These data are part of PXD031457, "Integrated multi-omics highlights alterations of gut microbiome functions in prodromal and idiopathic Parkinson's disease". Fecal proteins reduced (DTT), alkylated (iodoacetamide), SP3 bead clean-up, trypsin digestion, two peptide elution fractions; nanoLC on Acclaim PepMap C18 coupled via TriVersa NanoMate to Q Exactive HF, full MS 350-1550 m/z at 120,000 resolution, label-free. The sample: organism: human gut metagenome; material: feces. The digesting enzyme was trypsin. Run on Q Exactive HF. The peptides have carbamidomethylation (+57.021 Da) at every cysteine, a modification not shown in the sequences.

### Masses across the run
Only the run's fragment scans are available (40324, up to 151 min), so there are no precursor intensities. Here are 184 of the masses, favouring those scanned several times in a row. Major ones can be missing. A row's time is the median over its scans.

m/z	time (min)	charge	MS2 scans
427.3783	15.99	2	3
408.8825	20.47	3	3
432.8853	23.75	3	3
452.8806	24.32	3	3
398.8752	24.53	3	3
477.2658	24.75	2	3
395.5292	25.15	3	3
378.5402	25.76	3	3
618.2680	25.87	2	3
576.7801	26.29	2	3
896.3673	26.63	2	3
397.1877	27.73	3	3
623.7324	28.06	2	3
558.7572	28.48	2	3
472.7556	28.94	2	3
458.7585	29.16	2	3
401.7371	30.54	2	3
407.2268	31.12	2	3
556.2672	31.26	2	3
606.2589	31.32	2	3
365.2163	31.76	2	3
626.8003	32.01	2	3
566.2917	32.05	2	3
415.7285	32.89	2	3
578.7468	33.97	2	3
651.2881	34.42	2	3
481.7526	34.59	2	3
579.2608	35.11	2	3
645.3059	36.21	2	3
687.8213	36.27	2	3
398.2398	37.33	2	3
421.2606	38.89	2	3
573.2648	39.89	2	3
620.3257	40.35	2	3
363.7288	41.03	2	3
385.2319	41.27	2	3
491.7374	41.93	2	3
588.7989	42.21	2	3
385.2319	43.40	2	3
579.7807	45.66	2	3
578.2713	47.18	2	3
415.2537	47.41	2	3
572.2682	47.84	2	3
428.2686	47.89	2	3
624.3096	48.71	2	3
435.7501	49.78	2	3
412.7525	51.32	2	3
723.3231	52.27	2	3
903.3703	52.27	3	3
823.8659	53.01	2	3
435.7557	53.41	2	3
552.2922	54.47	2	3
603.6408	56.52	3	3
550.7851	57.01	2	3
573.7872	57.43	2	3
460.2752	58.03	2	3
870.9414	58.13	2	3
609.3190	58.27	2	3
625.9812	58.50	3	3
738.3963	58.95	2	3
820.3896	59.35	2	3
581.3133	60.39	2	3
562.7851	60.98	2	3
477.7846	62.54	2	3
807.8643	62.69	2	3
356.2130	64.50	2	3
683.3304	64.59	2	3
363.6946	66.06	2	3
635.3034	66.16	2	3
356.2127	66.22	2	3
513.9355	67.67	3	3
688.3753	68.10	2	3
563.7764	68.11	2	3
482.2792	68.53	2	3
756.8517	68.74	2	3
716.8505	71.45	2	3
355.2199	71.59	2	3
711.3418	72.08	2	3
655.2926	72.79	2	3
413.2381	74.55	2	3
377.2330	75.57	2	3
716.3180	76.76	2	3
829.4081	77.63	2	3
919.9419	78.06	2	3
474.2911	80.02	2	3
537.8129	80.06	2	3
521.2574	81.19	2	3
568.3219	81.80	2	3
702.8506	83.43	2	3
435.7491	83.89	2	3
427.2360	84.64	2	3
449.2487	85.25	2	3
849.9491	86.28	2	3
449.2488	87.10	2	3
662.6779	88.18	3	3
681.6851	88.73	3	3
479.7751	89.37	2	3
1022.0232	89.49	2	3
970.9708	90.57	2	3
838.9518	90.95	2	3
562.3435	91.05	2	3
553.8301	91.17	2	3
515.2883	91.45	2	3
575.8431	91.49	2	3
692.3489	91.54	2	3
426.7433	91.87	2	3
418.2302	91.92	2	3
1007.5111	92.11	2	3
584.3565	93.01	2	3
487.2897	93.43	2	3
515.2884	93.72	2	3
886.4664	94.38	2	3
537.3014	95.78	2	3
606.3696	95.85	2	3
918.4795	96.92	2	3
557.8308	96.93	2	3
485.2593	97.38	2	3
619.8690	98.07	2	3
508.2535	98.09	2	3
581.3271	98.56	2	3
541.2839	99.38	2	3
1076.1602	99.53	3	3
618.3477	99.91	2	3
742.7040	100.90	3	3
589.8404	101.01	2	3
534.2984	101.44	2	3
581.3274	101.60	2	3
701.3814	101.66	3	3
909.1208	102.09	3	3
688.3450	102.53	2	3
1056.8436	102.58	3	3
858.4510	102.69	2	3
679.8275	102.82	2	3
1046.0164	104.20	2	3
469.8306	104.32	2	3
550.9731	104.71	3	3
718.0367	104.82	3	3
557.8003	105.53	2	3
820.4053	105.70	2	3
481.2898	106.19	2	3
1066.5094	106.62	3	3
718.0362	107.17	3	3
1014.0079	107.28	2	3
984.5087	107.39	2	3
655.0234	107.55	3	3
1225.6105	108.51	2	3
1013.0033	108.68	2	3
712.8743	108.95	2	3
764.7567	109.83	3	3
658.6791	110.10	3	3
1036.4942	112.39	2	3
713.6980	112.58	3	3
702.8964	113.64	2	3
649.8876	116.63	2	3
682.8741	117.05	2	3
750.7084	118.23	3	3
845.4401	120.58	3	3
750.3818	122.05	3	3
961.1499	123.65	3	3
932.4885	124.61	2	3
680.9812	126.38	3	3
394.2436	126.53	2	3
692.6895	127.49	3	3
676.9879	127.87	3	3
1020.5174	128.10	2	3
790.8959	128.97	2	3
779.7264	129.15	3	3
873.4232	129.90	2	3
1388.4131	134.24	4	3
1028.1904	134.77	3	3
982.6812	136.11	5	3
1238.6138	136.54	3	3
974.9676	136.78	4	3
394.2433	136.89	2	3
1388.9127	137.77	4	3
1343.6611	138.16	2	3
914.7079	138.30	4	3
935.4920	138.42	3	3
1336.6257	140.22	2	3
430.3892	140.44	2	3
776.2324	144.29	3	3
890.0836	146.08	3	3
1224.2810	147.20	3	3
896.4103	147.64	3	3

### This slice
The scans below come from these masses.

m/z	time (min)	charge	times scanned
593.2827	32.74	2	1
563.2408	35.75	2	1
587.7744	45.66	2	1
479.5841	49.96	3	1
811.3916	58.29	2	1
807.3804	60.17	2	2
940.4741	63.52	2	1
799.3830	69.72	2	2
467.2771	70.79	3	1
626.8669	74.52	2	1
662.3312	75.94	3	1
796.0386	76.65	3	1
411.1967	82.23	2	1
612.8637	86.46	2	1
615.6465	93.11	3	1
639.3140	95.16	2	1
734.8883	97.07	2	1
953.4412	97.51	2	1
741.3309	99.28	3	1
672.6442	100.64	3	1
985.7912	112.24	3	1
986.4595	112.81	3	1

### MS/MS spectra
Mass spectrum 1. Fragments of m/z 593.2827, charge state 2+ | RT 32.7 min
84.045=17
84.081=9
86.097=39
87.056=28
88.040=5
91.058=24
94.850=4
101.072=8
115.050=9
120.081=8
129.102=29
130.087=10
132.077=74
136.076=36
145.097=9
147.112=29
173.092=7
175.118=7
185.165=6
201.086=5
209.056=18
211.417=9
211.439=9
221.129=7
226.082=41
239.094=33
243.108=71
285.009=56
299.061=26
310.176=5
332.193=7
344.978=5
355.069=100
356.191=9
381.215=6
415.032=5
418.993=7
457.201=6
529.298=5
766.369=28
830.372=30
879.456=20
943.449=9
Candidate sequences:
* NQIGSSAM(ox)AYK (prob. 99%)
Marked peaks:
m/z 243.108: b2
m/z 226.082: b2-NH3
m/z 86.097: immonium L/I
m/z 136.076: immonium Y
m/z 830.372: y8
m/z 129.102: y1-H2O
m/z 147.112: y1
m/z 87.056: a1
m/z 766.369: y8-CH4SO
m/z 879.456: y9-CH4SO
m/z 84.045: immonium Q-NH3
m/z 130.087: y1-NH3
m/z 84.081: immonium K-NH3
m/z 943.449: y9
m/z 356.191: b3
m/z 101.072: immonium Q
m/z 381.215: y3
m/z 310.176: y2

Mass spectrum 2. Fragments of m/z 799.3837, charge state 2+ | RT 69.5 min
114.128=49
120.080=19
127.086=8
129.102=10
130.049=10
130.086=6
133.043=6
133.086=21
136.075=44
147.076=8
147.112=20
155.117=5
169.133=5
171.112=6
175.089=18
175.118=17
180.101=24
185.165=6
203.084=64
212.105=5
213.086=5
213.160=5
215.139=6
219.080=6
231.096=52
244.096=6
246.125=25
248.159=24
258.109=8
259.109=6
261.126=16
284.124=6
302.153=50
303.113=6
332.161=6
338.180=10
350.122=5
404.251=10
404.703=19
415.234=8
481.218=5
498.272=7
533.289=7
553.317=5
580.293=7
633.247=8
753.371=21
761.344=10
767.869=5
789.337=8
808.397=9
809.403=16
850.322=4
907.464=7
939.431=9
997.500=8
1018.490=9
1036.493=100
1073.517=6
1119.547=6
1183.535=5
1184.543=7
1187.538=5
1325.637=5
Candidate sequences:
* AMVLM(ox)PGEGYEGVTK (prob. 99%)
Marked peaks:
m/z 1036.493: y10
m/z 203.084: b2
m/z 302.153: b3
m/z 136.075: immonium Y
m/z 248.159: y2
m/z 753.371: y7
m/z 147.112: y1
m/z 175.089: a2
m/z 261.126: int(LM(ox))
m/z 129.102: y1-H2O
m/z 404.251: y4
m/z 939.431: y9
m/z 1018.490: y10-H2O
m/z 633.247: int(PGEGYE)
m/z 415.234: b4
m/z 533.289: y5
m/z 1184.543: y11+i
m/z 498.272: b5-CH4SO
m/z 185.165: int(VL-CO)
m/z 284.124: int(PGE)
m/z 130.086: y1-NH3
m/z 1187.538: b12-CH4SO
m/z 213.160: int(VL)
m/z 1183.535: y11

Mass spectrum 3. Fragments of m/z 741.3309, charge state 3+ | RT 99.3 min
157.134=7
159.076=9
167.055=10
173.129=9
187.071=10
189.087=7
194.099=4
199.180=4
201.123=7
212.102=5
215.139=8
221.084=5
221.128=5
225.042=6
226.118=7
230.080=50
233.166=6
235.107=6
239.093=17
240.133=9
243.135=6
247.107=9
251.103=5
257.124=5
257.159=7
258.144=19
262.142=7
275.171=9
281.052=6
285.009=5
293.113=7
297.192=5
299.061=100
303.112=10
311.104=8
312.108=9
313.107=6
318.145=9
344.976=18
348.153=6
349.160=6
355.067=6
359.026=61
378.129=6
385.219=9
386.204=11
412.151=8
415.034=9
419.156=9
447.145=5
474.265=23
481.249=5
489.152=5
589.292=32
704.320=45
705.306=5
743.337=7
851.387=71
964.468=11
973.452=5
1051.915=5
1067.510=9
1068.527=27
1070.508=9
Candidate sequences:
* STFSEEN(deam)GYELIFDDAQQK (prob. 90%)
Marked peaks:
m/z 851.387: y7
m/z 704.320: y6
m/z 589.292: y5
m/z 474.265: y4
m/z 258.144: y2-NH3
m/z 386.204: y3-NH3
m/z 964.468: y8
m/z 385.219: y3-H2O
m/z 318.145: b3-H2O
m/z 275.171: y2
m/z 189.087: b2
m/z 257.159: y2-H2O
m/z 378.129: int(FDD)

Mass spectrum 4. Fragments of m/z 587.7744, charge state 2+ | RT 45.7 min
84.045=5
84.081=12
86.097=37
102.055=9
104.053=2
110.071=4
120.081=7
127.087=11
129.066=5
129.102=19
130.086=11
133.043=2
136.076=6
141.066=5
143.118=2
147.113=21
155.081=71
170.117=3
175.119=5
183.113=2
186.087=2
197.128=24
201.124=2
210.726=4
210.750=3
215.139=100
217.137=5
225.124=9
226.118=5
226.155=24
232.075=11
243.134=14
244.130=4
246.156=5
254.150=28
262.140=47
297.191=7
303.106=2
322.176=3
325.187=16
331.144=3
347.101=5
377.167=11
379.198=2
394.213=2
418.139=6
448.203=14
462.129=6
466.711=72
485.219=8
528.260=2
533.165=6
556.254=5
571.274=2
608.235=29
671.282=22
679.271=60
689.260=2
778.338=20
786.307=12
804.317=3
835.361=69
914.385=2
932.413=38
Candidate sequences:
* ELPGVACADDK (prob. 99%)
Marked peaks:
m/z 215.139: a2
m/z 466.711: y9^2
m/z 155.081: int(PG)
m/z 835.361: y8
m/z 679.271: y6
m/z 262.140: y2
m/z 932.413: y9
m/z 86.097: immonium L/I
m/z 608.235: y5
m/z 254.150: int(PGV)
m/z 147.113: y1
m/z 778.338: y7
m/z 129.102: y1-H2O
m/z 325.187: int(PGVA)
m/z 243.134: b2
m/z 448.203: y4
m/z 84.081: immonium K-NH3
m/z 130.086: y1-NH3
m/z 127.087: int(PG-CO)
m/z 377.167: y3
m/z 232.075: int(AC)
m/z 102.055: a1
m/z 225.124: b2-H2O
m/z 485.219: int(PGVAC)
m/z 462.129: int(CADD)
m/z 418.139: int(ACAD)
m/z 556.254: int(PGVACA)
m/z 347.101: int(CAD)
m/z 84.045: immonium E-H2O
m/z 244.130: y2-H2O
m/z 331.144: int(VAC)
m/z 322.176: b3-H2O
m/z 133.043: immonium C(cam)
m/z 379.198: b4-H2O

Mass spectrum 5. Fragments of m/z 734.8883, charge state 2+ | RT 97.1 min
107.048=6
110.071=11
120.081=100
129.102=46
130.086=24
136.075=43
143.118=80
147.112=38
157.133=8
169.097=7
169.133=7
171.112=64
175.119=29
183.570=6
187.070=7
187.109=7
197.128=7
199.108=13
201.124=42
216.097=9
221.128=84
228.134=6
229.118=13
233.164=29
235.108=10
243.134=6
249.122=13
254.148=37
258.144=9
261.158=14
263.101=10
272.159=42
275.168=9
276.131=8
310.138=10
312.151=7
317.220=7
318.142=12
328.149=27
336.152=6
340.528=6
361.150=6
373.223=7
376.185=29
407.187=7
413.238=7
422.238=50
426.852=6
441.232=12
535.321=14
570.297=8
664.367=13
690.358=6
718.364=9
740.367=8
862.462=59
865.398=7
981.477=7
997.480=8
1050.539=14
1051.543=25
Candidate sequences:
* GITFSTPTEIFQK (prob. 99%)
Marked peaks:
m/z 120.081: immonium F
m/z 221.128: int(TF-CO)
m/z 143.118: a2
m/z 171.112: b2
m/z 862.462: y7
m/z 422.238: y3
m/z 129.102: y1-H2O
m/z 272.159: b3
m/z 147.112: y1
m/z 254.148: b3-H2O
m/z 233.164: int(IF-CO)
m/z 328.149: int(PTE)
m/z 130.086: y1-NH3
m/z 261.158: int(IF)
m/z 1050.539: y9
m/z 535.321: y4
m/z 249.122: int(TF)
m/z 199.108: int(TP)
m/z 664.367: y5
m/z 318.142: int(TFS-H2O)
m/z 441.232: int(PTEI)
m/z 310.138: int(PTE-H2O)
m/z 235.108: int(FS)
m/z 275.168: y2
m/z 258.144: y2-NH3
m/z 276.131: int(FQ)
m/z 243.134: int(EI)
m/z 336.152: int(TFS)

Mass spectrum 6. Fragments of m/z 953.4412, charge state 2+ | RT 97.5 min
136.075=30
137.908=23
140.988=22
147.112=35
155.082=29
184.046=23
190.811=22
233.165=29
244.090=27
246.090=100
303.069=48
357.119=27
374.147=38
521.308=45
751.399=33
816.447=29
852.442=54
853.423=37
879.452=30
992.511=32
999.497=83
Candidate sequences:
* MNQADSM(ox)IFTTENFLK (prob. 90%)
Marked peaks:
m/z 246.090: b2
m/z 999.497: y8
m/z 852.442: y7
m/z 521.308: y4
m/z 374.147: b3
m/z 147.112: y1
m/z 751.399: y6
m/z 244.090: int(EN)
m/z 357.119: b3-NH3

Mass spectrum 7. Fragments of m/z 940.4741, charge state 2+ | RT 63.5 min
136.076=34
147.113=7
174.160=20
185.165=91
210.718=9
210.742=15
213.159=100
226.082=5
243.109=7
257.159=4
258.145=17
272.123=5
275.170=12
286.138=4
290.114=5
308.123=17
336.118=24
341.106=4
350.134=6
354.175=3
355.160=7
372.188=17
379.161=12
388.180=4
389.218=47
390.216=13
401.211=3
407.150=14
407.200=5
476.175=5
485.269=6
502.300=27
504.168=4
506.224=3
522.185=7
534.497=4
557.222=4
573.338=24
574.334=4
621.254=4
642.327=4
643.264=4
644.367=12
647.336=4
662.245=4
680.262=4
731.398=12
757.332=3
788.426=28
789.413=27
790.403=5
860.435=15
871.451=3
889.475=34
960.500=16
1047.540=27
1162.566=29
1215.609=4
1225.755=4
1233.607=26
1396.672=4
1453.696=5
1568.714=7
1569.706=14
Candidate sequences:
* LVVN(deam)GYADSATGSAAINQK (prob. 90%)
Marked peaks:
m/z 213.159: b2
m/z 185.165: a2
m/z 389.218: y3
m/z 136.076: immonium Y
m/z 889.475: y9
m/z 1162.566: y12
m/z 788.426: y8
m/z 502.300: y4
m/z 1047.540: y11
m/z 1233.607: y13
m/z 573.338: y5
m/z 336.118: int(N(deam)GY)
m/z 372.188: y3-NH3
m/z 258.145: y2-NH3
m/z 960.500: y10
m/z 407.150: int(N(deam)GYA)
m/z 390.216: y3+i
m/z 731.398: y7
m/z 275.170: y2
m/z 644.367: y6
m/z 243.109: int(NQ)
m/z 1568.714: y16
m/z 147.113: y1
m/z 350.134: int(YAD)
m/z 485.269: y4-NH3
m/z 1453.696: y15
m/z 272.123: int(VN(deam)G)
m/z 574.334: y5+i
m/z 1396.672: y14
m/z 647.336: b6
m/z 257.159: y2-H2O
m/z 1215.609: y13-H2O
m/z 871.451: y9-H2O

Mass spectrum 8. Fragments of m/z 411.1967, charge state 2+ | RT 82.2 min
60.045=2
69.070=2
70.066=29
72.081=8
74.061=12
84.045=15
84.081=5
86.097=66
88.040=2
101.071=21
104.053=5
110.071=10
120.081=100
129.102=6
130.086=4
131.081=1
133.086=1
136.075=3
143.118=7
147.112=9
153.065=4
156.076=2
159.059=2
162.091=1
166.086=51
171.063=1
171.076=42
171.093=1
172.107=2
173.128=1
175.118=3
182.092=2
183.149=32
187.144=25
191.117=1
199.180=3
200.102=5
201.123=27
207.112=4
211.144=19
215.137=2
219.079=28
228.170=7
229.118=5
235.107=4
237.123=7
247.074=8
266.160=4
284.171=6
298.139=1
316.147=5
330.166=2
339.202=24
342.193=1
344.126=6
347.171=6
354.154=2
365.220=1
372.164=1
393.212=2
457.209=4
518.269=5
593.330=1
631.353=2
Candidate sequences: no reliable match

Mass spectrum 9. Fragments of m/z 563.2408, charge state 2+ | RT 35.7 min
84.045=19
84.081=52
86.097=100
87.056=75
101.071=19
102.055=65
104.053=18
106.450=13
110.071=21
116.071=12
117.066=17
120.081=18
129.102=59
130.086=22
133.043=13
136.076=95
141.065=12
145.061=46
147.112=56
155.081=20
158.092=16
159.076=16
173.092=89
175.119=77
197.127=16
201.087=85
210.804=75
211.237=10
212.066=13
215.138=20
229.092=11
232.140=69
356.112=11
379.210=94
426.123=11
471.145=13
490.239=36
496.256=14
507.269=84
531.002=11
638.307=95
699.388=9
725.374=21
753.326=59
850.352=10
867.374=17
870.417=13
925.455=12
Candidate sequences:
* SGNNDMQFGR (prob. 99%)
Marked peaks:
m/z 638.307: y5
m/z 379.210: y3
m/z 507.269: y4
m/z 175.119: y1
m/z 87.056: immonium N
m/z 232.140: y2
m/z 753.326: y6
m/z 145.061: b2
m/z 490.239: y4-NH3
m/z 84.045: immonium Q-NH3
m/z 101.071: immonium Q
m/z 104.053: immonium M
m/z 120.081: immonium F
m/z 867.374: y7
m/z 117.066: a2
m/z 158.092: y1-NH3
m/z 471.145: b5-NH3
m/z 850.352: y7-NH3

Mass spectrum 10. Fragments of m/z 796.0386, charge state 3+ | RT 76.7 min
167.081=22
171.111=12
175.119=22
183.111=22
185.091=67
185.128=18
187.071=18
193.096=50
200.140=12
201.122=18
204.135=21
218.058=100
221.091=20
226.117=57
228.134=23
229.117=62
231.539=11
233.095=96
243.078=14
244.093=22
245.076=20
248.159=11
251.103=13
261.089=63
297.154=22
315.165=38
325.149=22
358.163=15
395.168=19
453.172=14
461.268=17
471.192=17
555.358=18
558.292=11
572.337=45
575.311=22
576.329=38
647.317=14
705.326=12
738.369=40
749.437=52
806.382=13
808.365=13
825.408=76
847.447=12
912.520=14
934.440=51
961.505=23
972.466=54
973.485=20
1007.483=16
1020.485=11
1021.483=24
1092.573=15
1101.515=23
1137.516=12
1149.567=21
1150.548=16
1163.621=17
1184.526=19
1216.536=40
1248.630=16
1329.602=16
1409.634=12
Candidate sequences:
* GYEGIGTDIAPQYSGADDGTAVTK (prob. 90%)
Marked peaks:
m/z 934.440: y10
m/z 193.096: a2
m/z 576.329: y6
m/z 1021.483: y11
m/z 221.091: b2
m/z 1184.526: y12
m/z 201.122: y4-NH3^2
m/z 806.382: y8
m/z 705.326: y14^2
m/z 1409.634: y14
m/z 248.159: y2

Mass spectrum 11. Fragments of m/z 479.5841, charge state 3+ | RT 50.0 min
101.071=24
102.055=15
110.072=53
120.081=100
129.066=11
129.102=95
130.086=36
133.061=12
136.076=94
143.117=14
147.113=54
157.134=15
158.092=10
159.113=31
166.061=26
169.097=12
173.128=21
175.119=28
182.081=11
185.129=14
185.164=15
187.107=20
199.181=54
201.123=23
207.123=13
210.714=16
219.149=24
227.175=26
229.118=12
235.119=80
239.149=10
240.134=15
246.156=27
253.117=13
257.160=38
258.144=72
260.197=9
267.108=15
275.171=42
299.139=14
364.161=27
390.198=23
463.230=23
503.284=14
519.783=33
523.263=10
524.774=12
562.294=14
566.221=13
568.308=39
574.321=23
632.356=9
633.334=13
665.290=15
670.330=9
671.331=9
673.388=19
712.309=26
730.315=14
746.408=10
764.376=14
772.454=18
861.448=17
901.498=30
Candidate sequences:
* VSDPHEVVALDQK (prob. 99%)
Marked peaks:
m/z 129.102: y1-H2O
m/z 258.144: y2-NH3
m/z 147.113: y1
m/z 110.072: immonium H
m/z 275.171: y2
m/z 568.308: y10^2
m/z 257.160: y2-H2O
m/z 130.086: y1-NH3
m/z 519.783: y9^2
m/z 159.113: a2
m/z 901.498: y8
m/z 364.161: int(PHE)
m/z 101.071: immonium Q
m/z 463.230: int(PHEV)
m/z 574.321: y5
m/z 390.198: y3
m/z 187.107: b2
m/z 673.388: y6
m/z 772.454: y7
m/z 665.290: b6
m/z 102.055: immonium E
m/z 503.284: y4
m/z 562.294: int(PHEVV)
m/z 633.334: int(PHEVVA)
m/z 169.097: b2-H2O

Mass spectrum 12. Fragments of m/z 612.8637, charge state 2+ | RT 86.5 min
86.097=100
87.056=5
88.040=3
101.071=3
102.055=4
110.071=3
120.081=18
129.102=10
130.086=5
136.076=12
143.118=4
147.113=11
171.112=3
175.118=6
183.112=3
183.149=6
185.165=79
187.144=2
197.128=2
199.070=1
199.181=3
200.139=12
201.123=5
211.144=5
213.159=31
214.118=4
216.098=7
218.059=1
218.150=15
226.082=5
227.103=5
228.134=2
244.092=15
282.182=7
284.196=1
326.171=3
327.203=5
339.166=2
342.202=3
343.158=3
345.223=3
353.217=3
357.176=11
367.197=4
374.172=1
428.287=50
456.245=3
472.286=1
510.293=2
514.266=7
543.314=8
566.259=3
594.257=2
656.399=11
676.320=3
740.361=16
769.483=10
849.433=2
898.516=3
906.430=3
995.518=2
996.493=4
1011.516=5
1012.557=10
Candidate sequences:
* LVNELLDPIAK (prob. 99%)
Marked peaks:
m/z 86.097: immonium L/I
m/z 185.165: a2
m/z 428.287: y4
m/z 213.159: b2
m/z 244.092: int(NE)
m/z 218.150: y2
m/z 200.139: y2-H2O
m/z 656.399: y6
m/z 147.113: y1
m/z 357.176: int(NEL)
m/z 1012.557: y9
m/z 129.102: y1-H2O
m/z 769.483: y7
m/z 543.314: y5
m/z 282.182: int(PIA)
m/z 216.098: int(NE-CO)
m/z 183.149: int(PI-CO)
m/z 201.123: y2-NH3
m/z 327.203: b3
m/z 226.082: int(NE-H2O)
m/z 130.086: y1-NH3
m/z 211.144: int(PI)
m/z 87.056: immonium N
m/z 214.118: int(VN)
m/z 102.055: immonium E
m/z 88.040: immonium D
m/z 898.516: y8
m/z 456.245: b4
m/z 326.171: int(LDP)
m/z 343.158: int(VNE)
m/z 342.202: int(LLD)
m/z 339.166: int(NEL-H2O)

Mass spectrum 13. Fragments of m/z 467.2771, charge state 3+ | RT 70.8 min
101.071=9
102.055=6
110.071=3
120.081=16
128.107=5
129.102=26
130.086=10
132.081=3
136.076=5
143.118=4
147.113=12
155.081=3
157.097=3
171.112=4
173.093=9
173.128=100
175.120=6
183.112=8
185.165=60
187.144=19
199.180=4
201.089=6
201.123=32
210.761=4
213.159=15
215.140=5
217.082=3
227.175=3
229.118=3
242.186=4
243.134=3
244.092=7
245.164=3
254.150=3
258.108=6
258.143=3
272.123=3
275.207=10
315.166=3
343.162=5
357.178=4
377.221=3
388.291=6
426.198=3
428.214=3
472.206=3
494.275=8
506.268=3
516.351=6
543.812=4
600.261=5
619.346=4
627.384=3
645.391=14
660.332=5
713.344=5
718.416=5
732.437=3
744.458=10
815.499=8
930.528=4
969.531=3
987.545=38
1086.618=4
Candidate sequences:
* IVTVGDAVEQIKK (prob. 99%)
Marked peaks:
m/z 185.165: a2
m/z 987.545: y9
m/z 129.102: y1-H2O
m/z 213.159: b2
m/z 645.391: y5
m/z 147.113: y1
m/z 130.086: y1-NH3
m/z 275.207: y2
m/z 744.458: y6
m/z 101.071: immonium Q
m/z 815.499: y7
m/z 494.275: y9^2
m/z 244.092: int(GDA)
m/z 102.055: immonium E
m/z 388.291: y3
m/z 516.351: y4
m/z 343.162: int(VGDA)
m/z 543.812: y10^2
m/z 1086.618: y10
m/z 357.178: int(VEQ)
m/z 930.528: y8
m/z 627.384: y5-H2O
m/z 272.123: int(VGD)
m/z 258.143: int(TVG)
m/z 428.214: int(AVEQ)
m/z 969.531: y9-H2O

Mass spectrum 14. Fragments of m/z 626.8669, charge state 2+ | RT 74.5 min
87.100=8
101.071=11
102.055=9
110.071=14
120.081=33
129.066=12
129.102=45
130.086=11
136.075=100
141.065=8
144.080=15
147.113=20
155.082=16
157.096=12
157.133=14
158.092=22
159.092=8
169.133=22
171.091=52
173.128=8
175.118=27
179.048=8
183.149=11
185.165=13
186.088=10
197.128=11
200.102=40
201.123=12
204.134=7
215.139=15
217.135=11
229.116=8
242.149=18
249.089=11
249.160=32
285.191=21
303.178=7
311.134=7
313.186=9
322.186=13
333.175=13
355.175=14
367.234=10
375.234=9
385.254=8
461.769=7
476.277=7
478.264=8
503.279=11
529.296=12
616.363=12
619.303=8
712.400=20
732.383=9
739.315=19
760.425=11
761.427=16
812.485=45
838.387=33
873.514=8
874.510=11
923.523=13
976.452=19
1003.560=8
Candidate sequences:
* AGAIQPVLGIADK (prob. 99%)
Marked peaks:
m/z 812.485: y8
m/z 129.102: y1-H2O
m/z 200.102: b3
m/z 285.191: a4
m/z 147.113: y1
m/z 923.523: y9-NH3
m/z 333.175: y3
m/z 129.066: b2
m/z 616.363: y6
m/z 503.279: y5
m/z 101.071: a2
m/z 130.086: y1-NH3
m/z 313.186: b4
m/z 461.769: y9-H2O^2

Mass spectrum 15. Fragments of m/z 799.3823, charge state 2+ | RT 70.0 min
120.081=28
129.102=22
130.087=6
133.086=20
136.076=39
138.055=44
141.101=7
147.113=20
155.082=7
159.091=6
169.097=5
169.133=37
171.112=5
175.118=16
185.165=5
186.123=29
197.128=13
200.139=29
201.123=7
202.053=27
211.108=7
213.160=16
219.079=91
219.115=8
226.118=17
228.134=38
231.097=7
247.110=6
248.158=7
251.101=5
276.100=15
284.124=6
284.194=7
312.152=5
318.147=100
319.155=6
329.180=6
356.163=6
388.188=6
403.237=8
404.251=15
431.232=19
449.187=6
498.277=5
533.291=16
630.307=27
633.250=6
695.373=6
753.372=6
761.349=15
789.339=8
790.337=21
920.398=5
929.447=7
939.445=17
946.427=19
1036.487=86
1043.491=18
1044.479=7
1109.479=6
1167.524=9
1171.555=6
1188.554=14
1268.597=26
Same precursor as scan 2. A modification may sit on another residue here, which would move the fragments between the two sites. Shared peaks include scan 2's y1, y2, y4, y5, y7, y9 and y10.
Candidate sequences:
* AM(ox)VLMPGEGYEGVTK (prob. 99%)
Marked peaks:
m/z 318.147: b3
m/z 219.079: b2
m/z 1036.487: y10
m/z 136.076: immonium Y
m/z 129.102: y1-H2O
m/z 147.113: y1
m/z 431.232: b4
m/z 939.445: y9
m/z 533.291: y5
m/z 404.251: y4
m/z 1167.524: y11
m/z 403.237: a4
m/z 248.158: y2
m/z 155.082: b2-CH4SO
m/z 633.250: int(PGEGYE)
m/z 130.087: y1-NH3
m/z 319.155: b3+i
m/z 284.124: int(PGE)
m/z 753.372: y7
m/z 498.277: b5-CH4SO

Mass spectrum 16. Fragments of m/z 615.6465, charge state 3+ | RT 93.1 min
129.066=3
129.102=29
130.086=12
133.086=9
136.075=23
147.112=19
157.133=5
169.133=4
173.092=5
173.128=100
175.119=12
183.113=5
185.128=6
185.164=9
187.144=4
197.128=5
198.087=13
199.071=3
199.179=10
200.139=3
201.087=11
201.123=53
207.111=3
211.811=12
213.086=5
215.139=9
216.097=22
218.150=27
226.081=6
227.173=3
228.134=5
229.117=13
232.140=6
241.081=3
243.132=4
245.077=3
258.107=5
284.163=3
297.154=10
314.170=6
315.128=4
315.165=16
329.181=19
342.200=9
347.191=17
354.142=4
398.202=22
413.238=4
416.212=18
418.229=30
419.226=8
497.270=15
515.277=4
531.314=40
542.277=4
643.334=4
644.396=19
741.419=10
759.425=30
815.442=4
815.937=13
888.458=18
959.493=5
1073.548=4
Candidate sequences:
* TVNTVQENAEDILAEAK (prob. 99%)
Marked peaks:
m/z 173.128: a2
m/z 201.123: b2
m/z 531.314: y5
m/z 759.425: y7
m/z 418.229: y4
m/z 129.102: y1-H2O
m/z 218.150: y2
m/z 216.097: int(NT)
m/z 398.202: b4-H2O
m/z 644.396: y6
m/z 147.112: y1
m/z 329.181: y3-H2O
m/z 888.458: y8
m/z 416.212: b4
m/z 347.191: y3
m/z 315.165: b3
m/z 497.270: b5-H2O
m/z 229.117: int(DI)
m/z 198.087: int(NT-H2O)
m/z 130.086: y1-NH3
m/z 201.087: int(AE)
m/z 199.179: int(IL-CO)
m/z 741.419: y7-H2O
m/z 297.154: b3-H2O
m/z 342.200: int(DIL)
m/z 419.226: y4+i
m/z 314.170: int(LAE)
m/z 185.128: int(LA)
m/z 228.134: int(VQ)
m/z 183.113: b2-H2O
m/z 157.133: int(LA-CO)
m/z 258.107: int(QE)
m/z 959.493: y9
m/z 173.092: int(AE-CO)
m/z 1073.548: y10
m/z 315.128: int(ENA)
m/z 413.238: int(DILA)
m/z 643.334: b6
m/z 515.277: b5
m/z 245.077: int(ED)
m/z 200.139: y2-H2O
m/z 227.173: int(IL)

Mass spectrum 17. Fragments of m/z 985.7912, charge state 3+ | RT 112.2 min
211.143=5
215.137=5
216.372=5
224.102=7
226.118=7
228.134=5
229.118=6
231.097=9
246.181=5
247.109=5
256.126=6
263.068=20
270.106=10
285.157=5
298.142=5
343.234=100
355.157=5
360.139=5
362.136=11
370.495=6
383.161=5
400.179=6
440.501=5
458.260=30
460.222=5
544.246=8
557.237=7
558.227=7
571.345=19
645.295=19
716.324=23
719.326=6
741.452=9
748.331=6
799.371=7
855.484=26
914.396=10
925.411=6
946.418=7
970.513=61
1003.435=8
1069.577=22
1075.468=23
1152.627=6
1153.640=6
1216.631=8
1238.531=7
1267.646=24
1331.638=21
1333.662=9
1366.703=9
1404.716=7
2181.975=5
Candidate sequences:
* ESAPGTGFNAATEEYVDM(ox)VDNGILDPVK (prob. 90%)
Marked peaks:
m/z 343.234: y3
m/z 970.513: y9
m/z 458.260: y4
m/z 855.484: y8
m/z 1267.646: y12-CH4SO
m/z 1069.577: y10
m/z 1331.638: y12
m/z 263.068: int(DM(ox))
m/z 571.345: y5
m/z 362.136: int(VDM(ox))
m/z 914.396: b10-H2O
m/z 270.106: b3-H2O
m/z 1366.703: y13-CH4SO
m/z 231.097: int(TE)
m/z 741.452: y7
m/z 1216.631: y11
m/z 1003.435: b11
m/z 226.118: int(APG)
m/z 229.118: int(LD)
m/z 1153.640: y11-CH4SO+i
m/z 1152.627: y11-CH4SO
m/z 256.126: int(SAP)
m/z 400.179: int(DNGI)
m/z 360.139: int(TEE)
m/z 460.222: int(PGTGF)
m/z 285.157: int(NGI)
m/z 246.181: y2
m/z 247.109: int(M(ox)V)

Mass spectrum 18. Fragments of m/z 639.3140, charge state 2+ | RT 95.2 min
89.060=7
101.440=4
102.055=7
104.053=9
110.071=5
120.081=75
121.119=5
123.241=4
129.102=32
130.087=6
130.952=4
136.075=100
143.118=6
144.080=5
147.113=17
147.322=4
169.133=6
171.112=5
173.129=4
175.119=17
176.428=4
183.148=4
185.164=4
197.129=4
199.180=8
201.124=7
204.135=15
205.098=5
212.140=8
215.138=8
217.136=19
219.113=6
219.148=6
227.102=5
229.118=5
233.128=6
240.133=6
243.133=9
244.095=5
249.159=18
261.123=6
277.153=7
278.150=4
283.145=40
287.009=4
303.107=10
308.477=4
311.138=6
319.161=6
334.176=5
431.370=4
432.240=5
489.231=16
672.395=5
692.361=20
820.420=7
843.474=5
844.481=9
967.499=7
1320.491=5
Candidate sequences:
* YFFGAPYLDGK (prob. 99%)
Marked peaks:
m/z 136.075: immonium Y
m/z 120.081: immonium F
m/z 283.145: a2
m/z 129.102: y1-H2O
m/z 692.361: y6
m/z 249.159: int(YL-CO)
m/z 147.113: y1
m/z 489.231: int(PYLD)
m/z 204.135: y2
m/z 967.499: y9
m/z 201.124: int(LD-CO)
m/z 820.420: y8
m/z 277.153: int(YL)
m/z 319.161: y3
m/z 233.128: int(PY-CO)
m/z 261.123: int(PY)
m/z 130.087: y1-NH3
m/z 311.138: b2
m/z 205.098: int(FG)
m/z 432.240: y4
m/z 229.118: int(LD)

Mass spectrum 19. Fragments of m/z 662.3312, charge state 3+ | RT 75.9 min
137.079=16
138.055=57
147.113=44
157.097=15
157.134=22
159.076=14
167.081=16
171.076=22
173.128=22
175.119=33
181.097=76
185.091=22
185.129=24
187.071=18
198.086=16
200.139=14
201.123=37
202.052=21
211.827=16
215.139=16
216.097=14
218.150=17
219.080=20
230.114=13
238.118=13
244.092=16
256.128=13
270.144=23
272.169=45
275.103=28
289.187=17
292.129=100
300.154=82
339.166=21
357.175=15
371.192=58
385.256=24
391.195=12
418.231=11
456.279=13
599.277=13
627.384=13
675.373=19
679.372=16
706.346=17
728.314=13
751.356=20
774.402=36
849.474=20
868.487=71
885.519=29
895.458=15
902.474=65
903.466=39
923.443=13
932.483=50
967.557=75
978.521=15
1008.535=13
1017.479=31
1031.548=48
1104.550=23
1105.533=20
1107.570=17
Candidate sequences:
* ADIALPSATQNEINEEAAK (prob. 99%)
Marked peaks:
m/z 300.154: b3
m/z 371.192: b4
m/z 147.113: y1
m/z 201.123: y2-NH3
m/z 774.402: y7
m/z 1017.479: y9
m/z 339.166: int(NEI-H2O)
m/z 751.356: y14^2
m/z 187.071: b2
m/z 289.187: y3
m/z 218.150: y2
m/z 357.175: int(NEI)
m/z 200.139: y2-H2O
m/z 159.076: a2
m/z 599.277: int(PSATQN)
m/z 238.118: int(PSA-H2O)
m/z 256.128: int(PSA)
m/z 418.231: y4

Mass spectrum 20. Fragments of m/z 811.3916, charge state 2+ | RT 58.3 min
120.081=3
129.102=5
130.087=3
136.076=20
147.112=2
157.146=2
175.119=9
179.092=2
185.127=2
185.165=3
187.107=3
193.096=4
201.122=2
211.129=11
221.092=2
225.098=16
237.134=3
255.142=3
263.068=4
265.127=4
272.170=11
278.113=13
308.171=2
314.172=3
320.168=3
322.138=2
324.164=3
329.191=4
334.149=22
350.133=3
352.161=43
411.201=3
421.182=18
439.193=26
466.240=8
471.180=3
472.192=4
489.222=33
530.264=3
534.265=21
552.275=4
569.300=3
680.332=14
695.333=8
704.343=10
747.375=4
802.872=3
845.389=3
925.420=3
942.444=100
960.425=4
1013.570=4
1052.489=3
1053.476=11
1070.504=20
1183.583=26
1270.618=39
Candidate sequences:
* DVHSLQPQLDCGPR (prob. 99%)
Marked peaks:
m/z 942.444: y8
m/z 352.161: b3
m/z 1270.618: y11
m/z 489.222: y4
m/z 1183.583: y10
m/z 439.193: b4
m/z 334.149: b3-H2O
m/z 534.265: b5-H2O
m/z 1070.504: y9
m/z 421.182: b4-H2O
m/z 225.098: int(HS)
m/z 680.332: b6
m/z 272.170: y2
m/z 1053.476: y9-NH3
m/z 704.343: y12^2
m/z 175.119: y1
m/z 466.240: int(HSLQ)
m/z 695.333: y12-H2O^2
m/z 552.275: b5
m/z 329.191: y3
m/z 472.192: y4-NH3
m/z 411.201: a4
m/z 925.420: y8-NH3
m/z 845.389: y7
m/z 237.134: int(VH)
m/z 802.872: precursor-NH3^2
m/z 1052.489: y9-H2O
m/z 187.107: a2
m/z 324.164: a3
m/z 255.142: y2-NH3
m/z 201.122: int(SL)

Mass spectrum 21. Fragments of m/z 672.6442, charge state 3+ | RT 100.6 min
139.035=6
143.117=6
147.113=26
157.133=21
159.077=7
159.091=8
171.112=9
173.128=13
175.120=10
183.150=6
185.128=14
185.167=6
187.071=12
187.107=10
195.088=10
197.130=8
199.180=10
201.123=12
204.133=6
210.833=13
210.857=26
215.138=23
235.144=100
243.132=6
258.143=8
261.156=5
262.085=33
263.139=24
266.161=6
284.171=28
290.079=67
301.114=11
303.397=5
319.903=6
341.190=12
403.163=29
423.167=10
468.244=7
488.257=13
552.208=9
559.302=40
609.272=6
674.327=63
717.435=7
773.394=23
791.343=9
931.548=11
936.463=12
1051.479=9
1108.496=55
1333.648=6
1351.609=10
Candidate sequences:
* YVCELGSVGDYVDAFGHK (prob. 99%)
Marked peaks:
m/z 235.144: a2
m/z 290.079: int(CE)
m/z 674.327: y6
m/z 1108.496: y10
m/z 559.302: y5
m/z 262.085: int(CE-CO)
m/z 403.163: int(CEL)
m/z 284.171: y2
m/z 147.113: y1
m/z 263.139: b2
m/z 773.394: y7
m/z 215.138: int(EL-CO)
m/z 488.257: y4
m/z 341.190: y3
m/z 936.463: y8
m/z 187.071: int(DA)
m/z 195.088: int(GH)
m/z 423.167: b3
m/z 187.107: int(SV)
m/z 1351.609: y13
m/z 552.208: b4
m/z 791.343: b7-H2O
m/z 171.112: int(LG)
m/z 1051.479: y9
m/z 258.143: int(LGS)
m/z 159.077: int(DA-CO)
m/z 1333.648: y13-H2O
m/z 266.161: y2-H2O
m/z 243.132: int(EL)
m/z 143.117: int(LG-CO)

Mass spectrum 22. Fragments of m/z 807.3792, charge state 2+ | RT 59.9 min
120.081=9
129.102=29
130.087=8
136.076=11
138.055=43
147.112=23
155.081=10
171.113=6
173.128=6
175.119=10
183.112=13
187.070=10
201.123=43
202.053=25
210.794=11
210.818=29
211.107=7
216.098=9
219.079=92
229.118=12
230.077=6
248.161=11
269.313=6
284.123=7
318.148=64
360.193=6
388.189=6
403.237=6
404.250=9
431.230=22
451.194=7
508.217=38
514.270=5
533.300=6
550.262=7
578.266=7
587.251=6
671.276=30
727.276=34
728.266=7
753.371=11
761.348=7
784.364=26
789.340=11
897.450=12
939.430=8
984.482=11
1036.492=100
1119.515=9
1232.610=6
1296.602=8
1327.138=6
Compared with scan 2, the neutral mass is about 15.99 Da heavier. Shared peaks include scan 2's y1, y2, y4, y5, y7, y9 and y10. Shifted by that mass: scan 2's b2 to 219.079, b3 to 318.148, b4 to 431.230.
Candidate sequences:
* AM(ox)VLM(ox)PGEGYEGVTK (prob. 99%)
Marked peaks:
m/z 1036.492: y10
m/z 219.079: b2
m/z 318.148: b3
m/z 201.123: int(VT)
m/z 129.102: y1-H2O
m/z 147.112: y1
m/z 431.230: b4
m/z 183.112: int(VT-H2O)
m/z 248.161: y2
m/z 136.076: immonium Y
m/z 753.371: y7
m/z 155.081: b2-CH4SO
m/z 187.070: int(GE)
m/z 1119.515: y11-CH4SO
m/z 404.250: y4
m/z 1296.602: y12
m/z 130.087: y1-NH3
m/z 939.430: y9
m/z 284.123: int(PGE)
m/z 578.266: b5
m/z 173.128: int(VT-CO)
m/z 1232.610: y12-CH4SO
m/z 533.300: y5
m/z 403.237: a4
m/z 360.193: int(M(ox)VL)
m/z 514.270: b5-CH4SO

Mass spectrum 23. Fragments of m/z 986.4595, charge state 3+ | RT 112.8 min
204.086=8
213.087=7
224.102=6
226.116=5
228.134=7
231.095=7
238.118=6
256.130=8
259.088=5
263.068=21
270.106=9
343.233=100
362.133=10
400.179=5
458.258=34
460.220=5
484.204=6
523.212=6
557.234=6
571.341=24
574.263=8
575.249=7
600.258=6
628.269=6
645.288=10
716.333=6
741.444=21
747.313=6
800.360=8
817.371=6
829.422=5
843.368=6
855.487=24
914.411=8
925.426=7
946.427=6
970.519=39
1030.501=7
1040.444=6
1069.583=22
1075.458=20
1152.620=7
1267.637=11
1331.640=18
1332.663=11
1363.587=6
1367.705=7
Candidate sequences:
* ESAPGTGFNAATEEYVDM(ox)VDNGILDPVK picked at isotope +2 (prob. 90%)
Marked peaks:
m/z 343.233: y3
m/z 970.519: y9
m/z 458.258: y4
m/z 855.487: y8
m/z 571.341: y5
m/z 1069.583: y10
m/z 741.444: y7
m/z 263.068: int(DM(ox))
m/z 1331.640: y12
m/z 1267.637: y12-CH4SO
m/z 1332.663: y12+i
m/z 362.133: int(VDM(ox))
m/z 270.106: b3-H2O
m/z 574.263: int(PGTGFN)
m/z 256.130: int(SAP)
m/z 231.095: int(TE)
m/z 213.087: int(DP)
m/z 1152.620: y11-CH4SO
m/z 600.258: b7
m/z 238.118: int(SAP-H2O)
m/z 460.220: int(PGTGF)
m/z 400.179: int(DNGI)
m/z 259.088: int(EE)
m/z 226.116: int(APG)

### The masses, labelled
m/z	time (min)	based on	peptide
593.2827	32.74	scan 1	NQIGSSAM(ox)AYK
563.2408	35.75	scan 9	SGNNDMQFGR
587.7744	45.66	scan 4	ELPGVACADDK
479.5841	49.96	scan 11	VSDPHEVVALDQK
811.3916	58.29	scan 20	DVHSLQPQLDCGPR
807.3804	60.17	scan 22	AM(ox)VLM(ox)PGEGYEGVTK
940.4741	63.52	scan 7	LVVN(deam)GYADSATGSAAINQK
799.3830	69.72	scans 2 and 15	AM(ox)VLMPGEGYEGVTK
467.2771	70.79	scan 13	IVTVGDAVEQIKK
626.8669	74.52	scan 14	AGAIQPVLGIADK
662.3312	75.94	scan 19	ADIALPSATQNEINEEAAK
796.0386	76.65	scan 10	GYEGIGTDIAPQYSGADDGTAVTK
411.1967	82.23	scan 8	no label
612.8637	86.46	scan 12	LVNELLDPIAK
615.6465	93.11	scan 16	TVNTVQENAEDILAEAK
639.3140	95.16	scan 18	YFFGAPYLDGK
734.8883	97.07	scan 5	GITFSTPTEIFQK
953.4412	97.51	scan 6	MNQADSM(ox)IFTTENFLK
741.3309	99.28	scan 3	STFSEEN(deam)GYELIFDDAQQK
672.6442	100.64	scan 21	YVCELGSVGDYVDAFGHK
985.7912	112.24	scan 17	ESAPGTGFNAATEEYVDM(ox)VDNGILDPVK
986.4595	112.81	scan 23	ESAPGTGFNAATEEYVDM(ox)VDNGILDPVK picked at isotope +2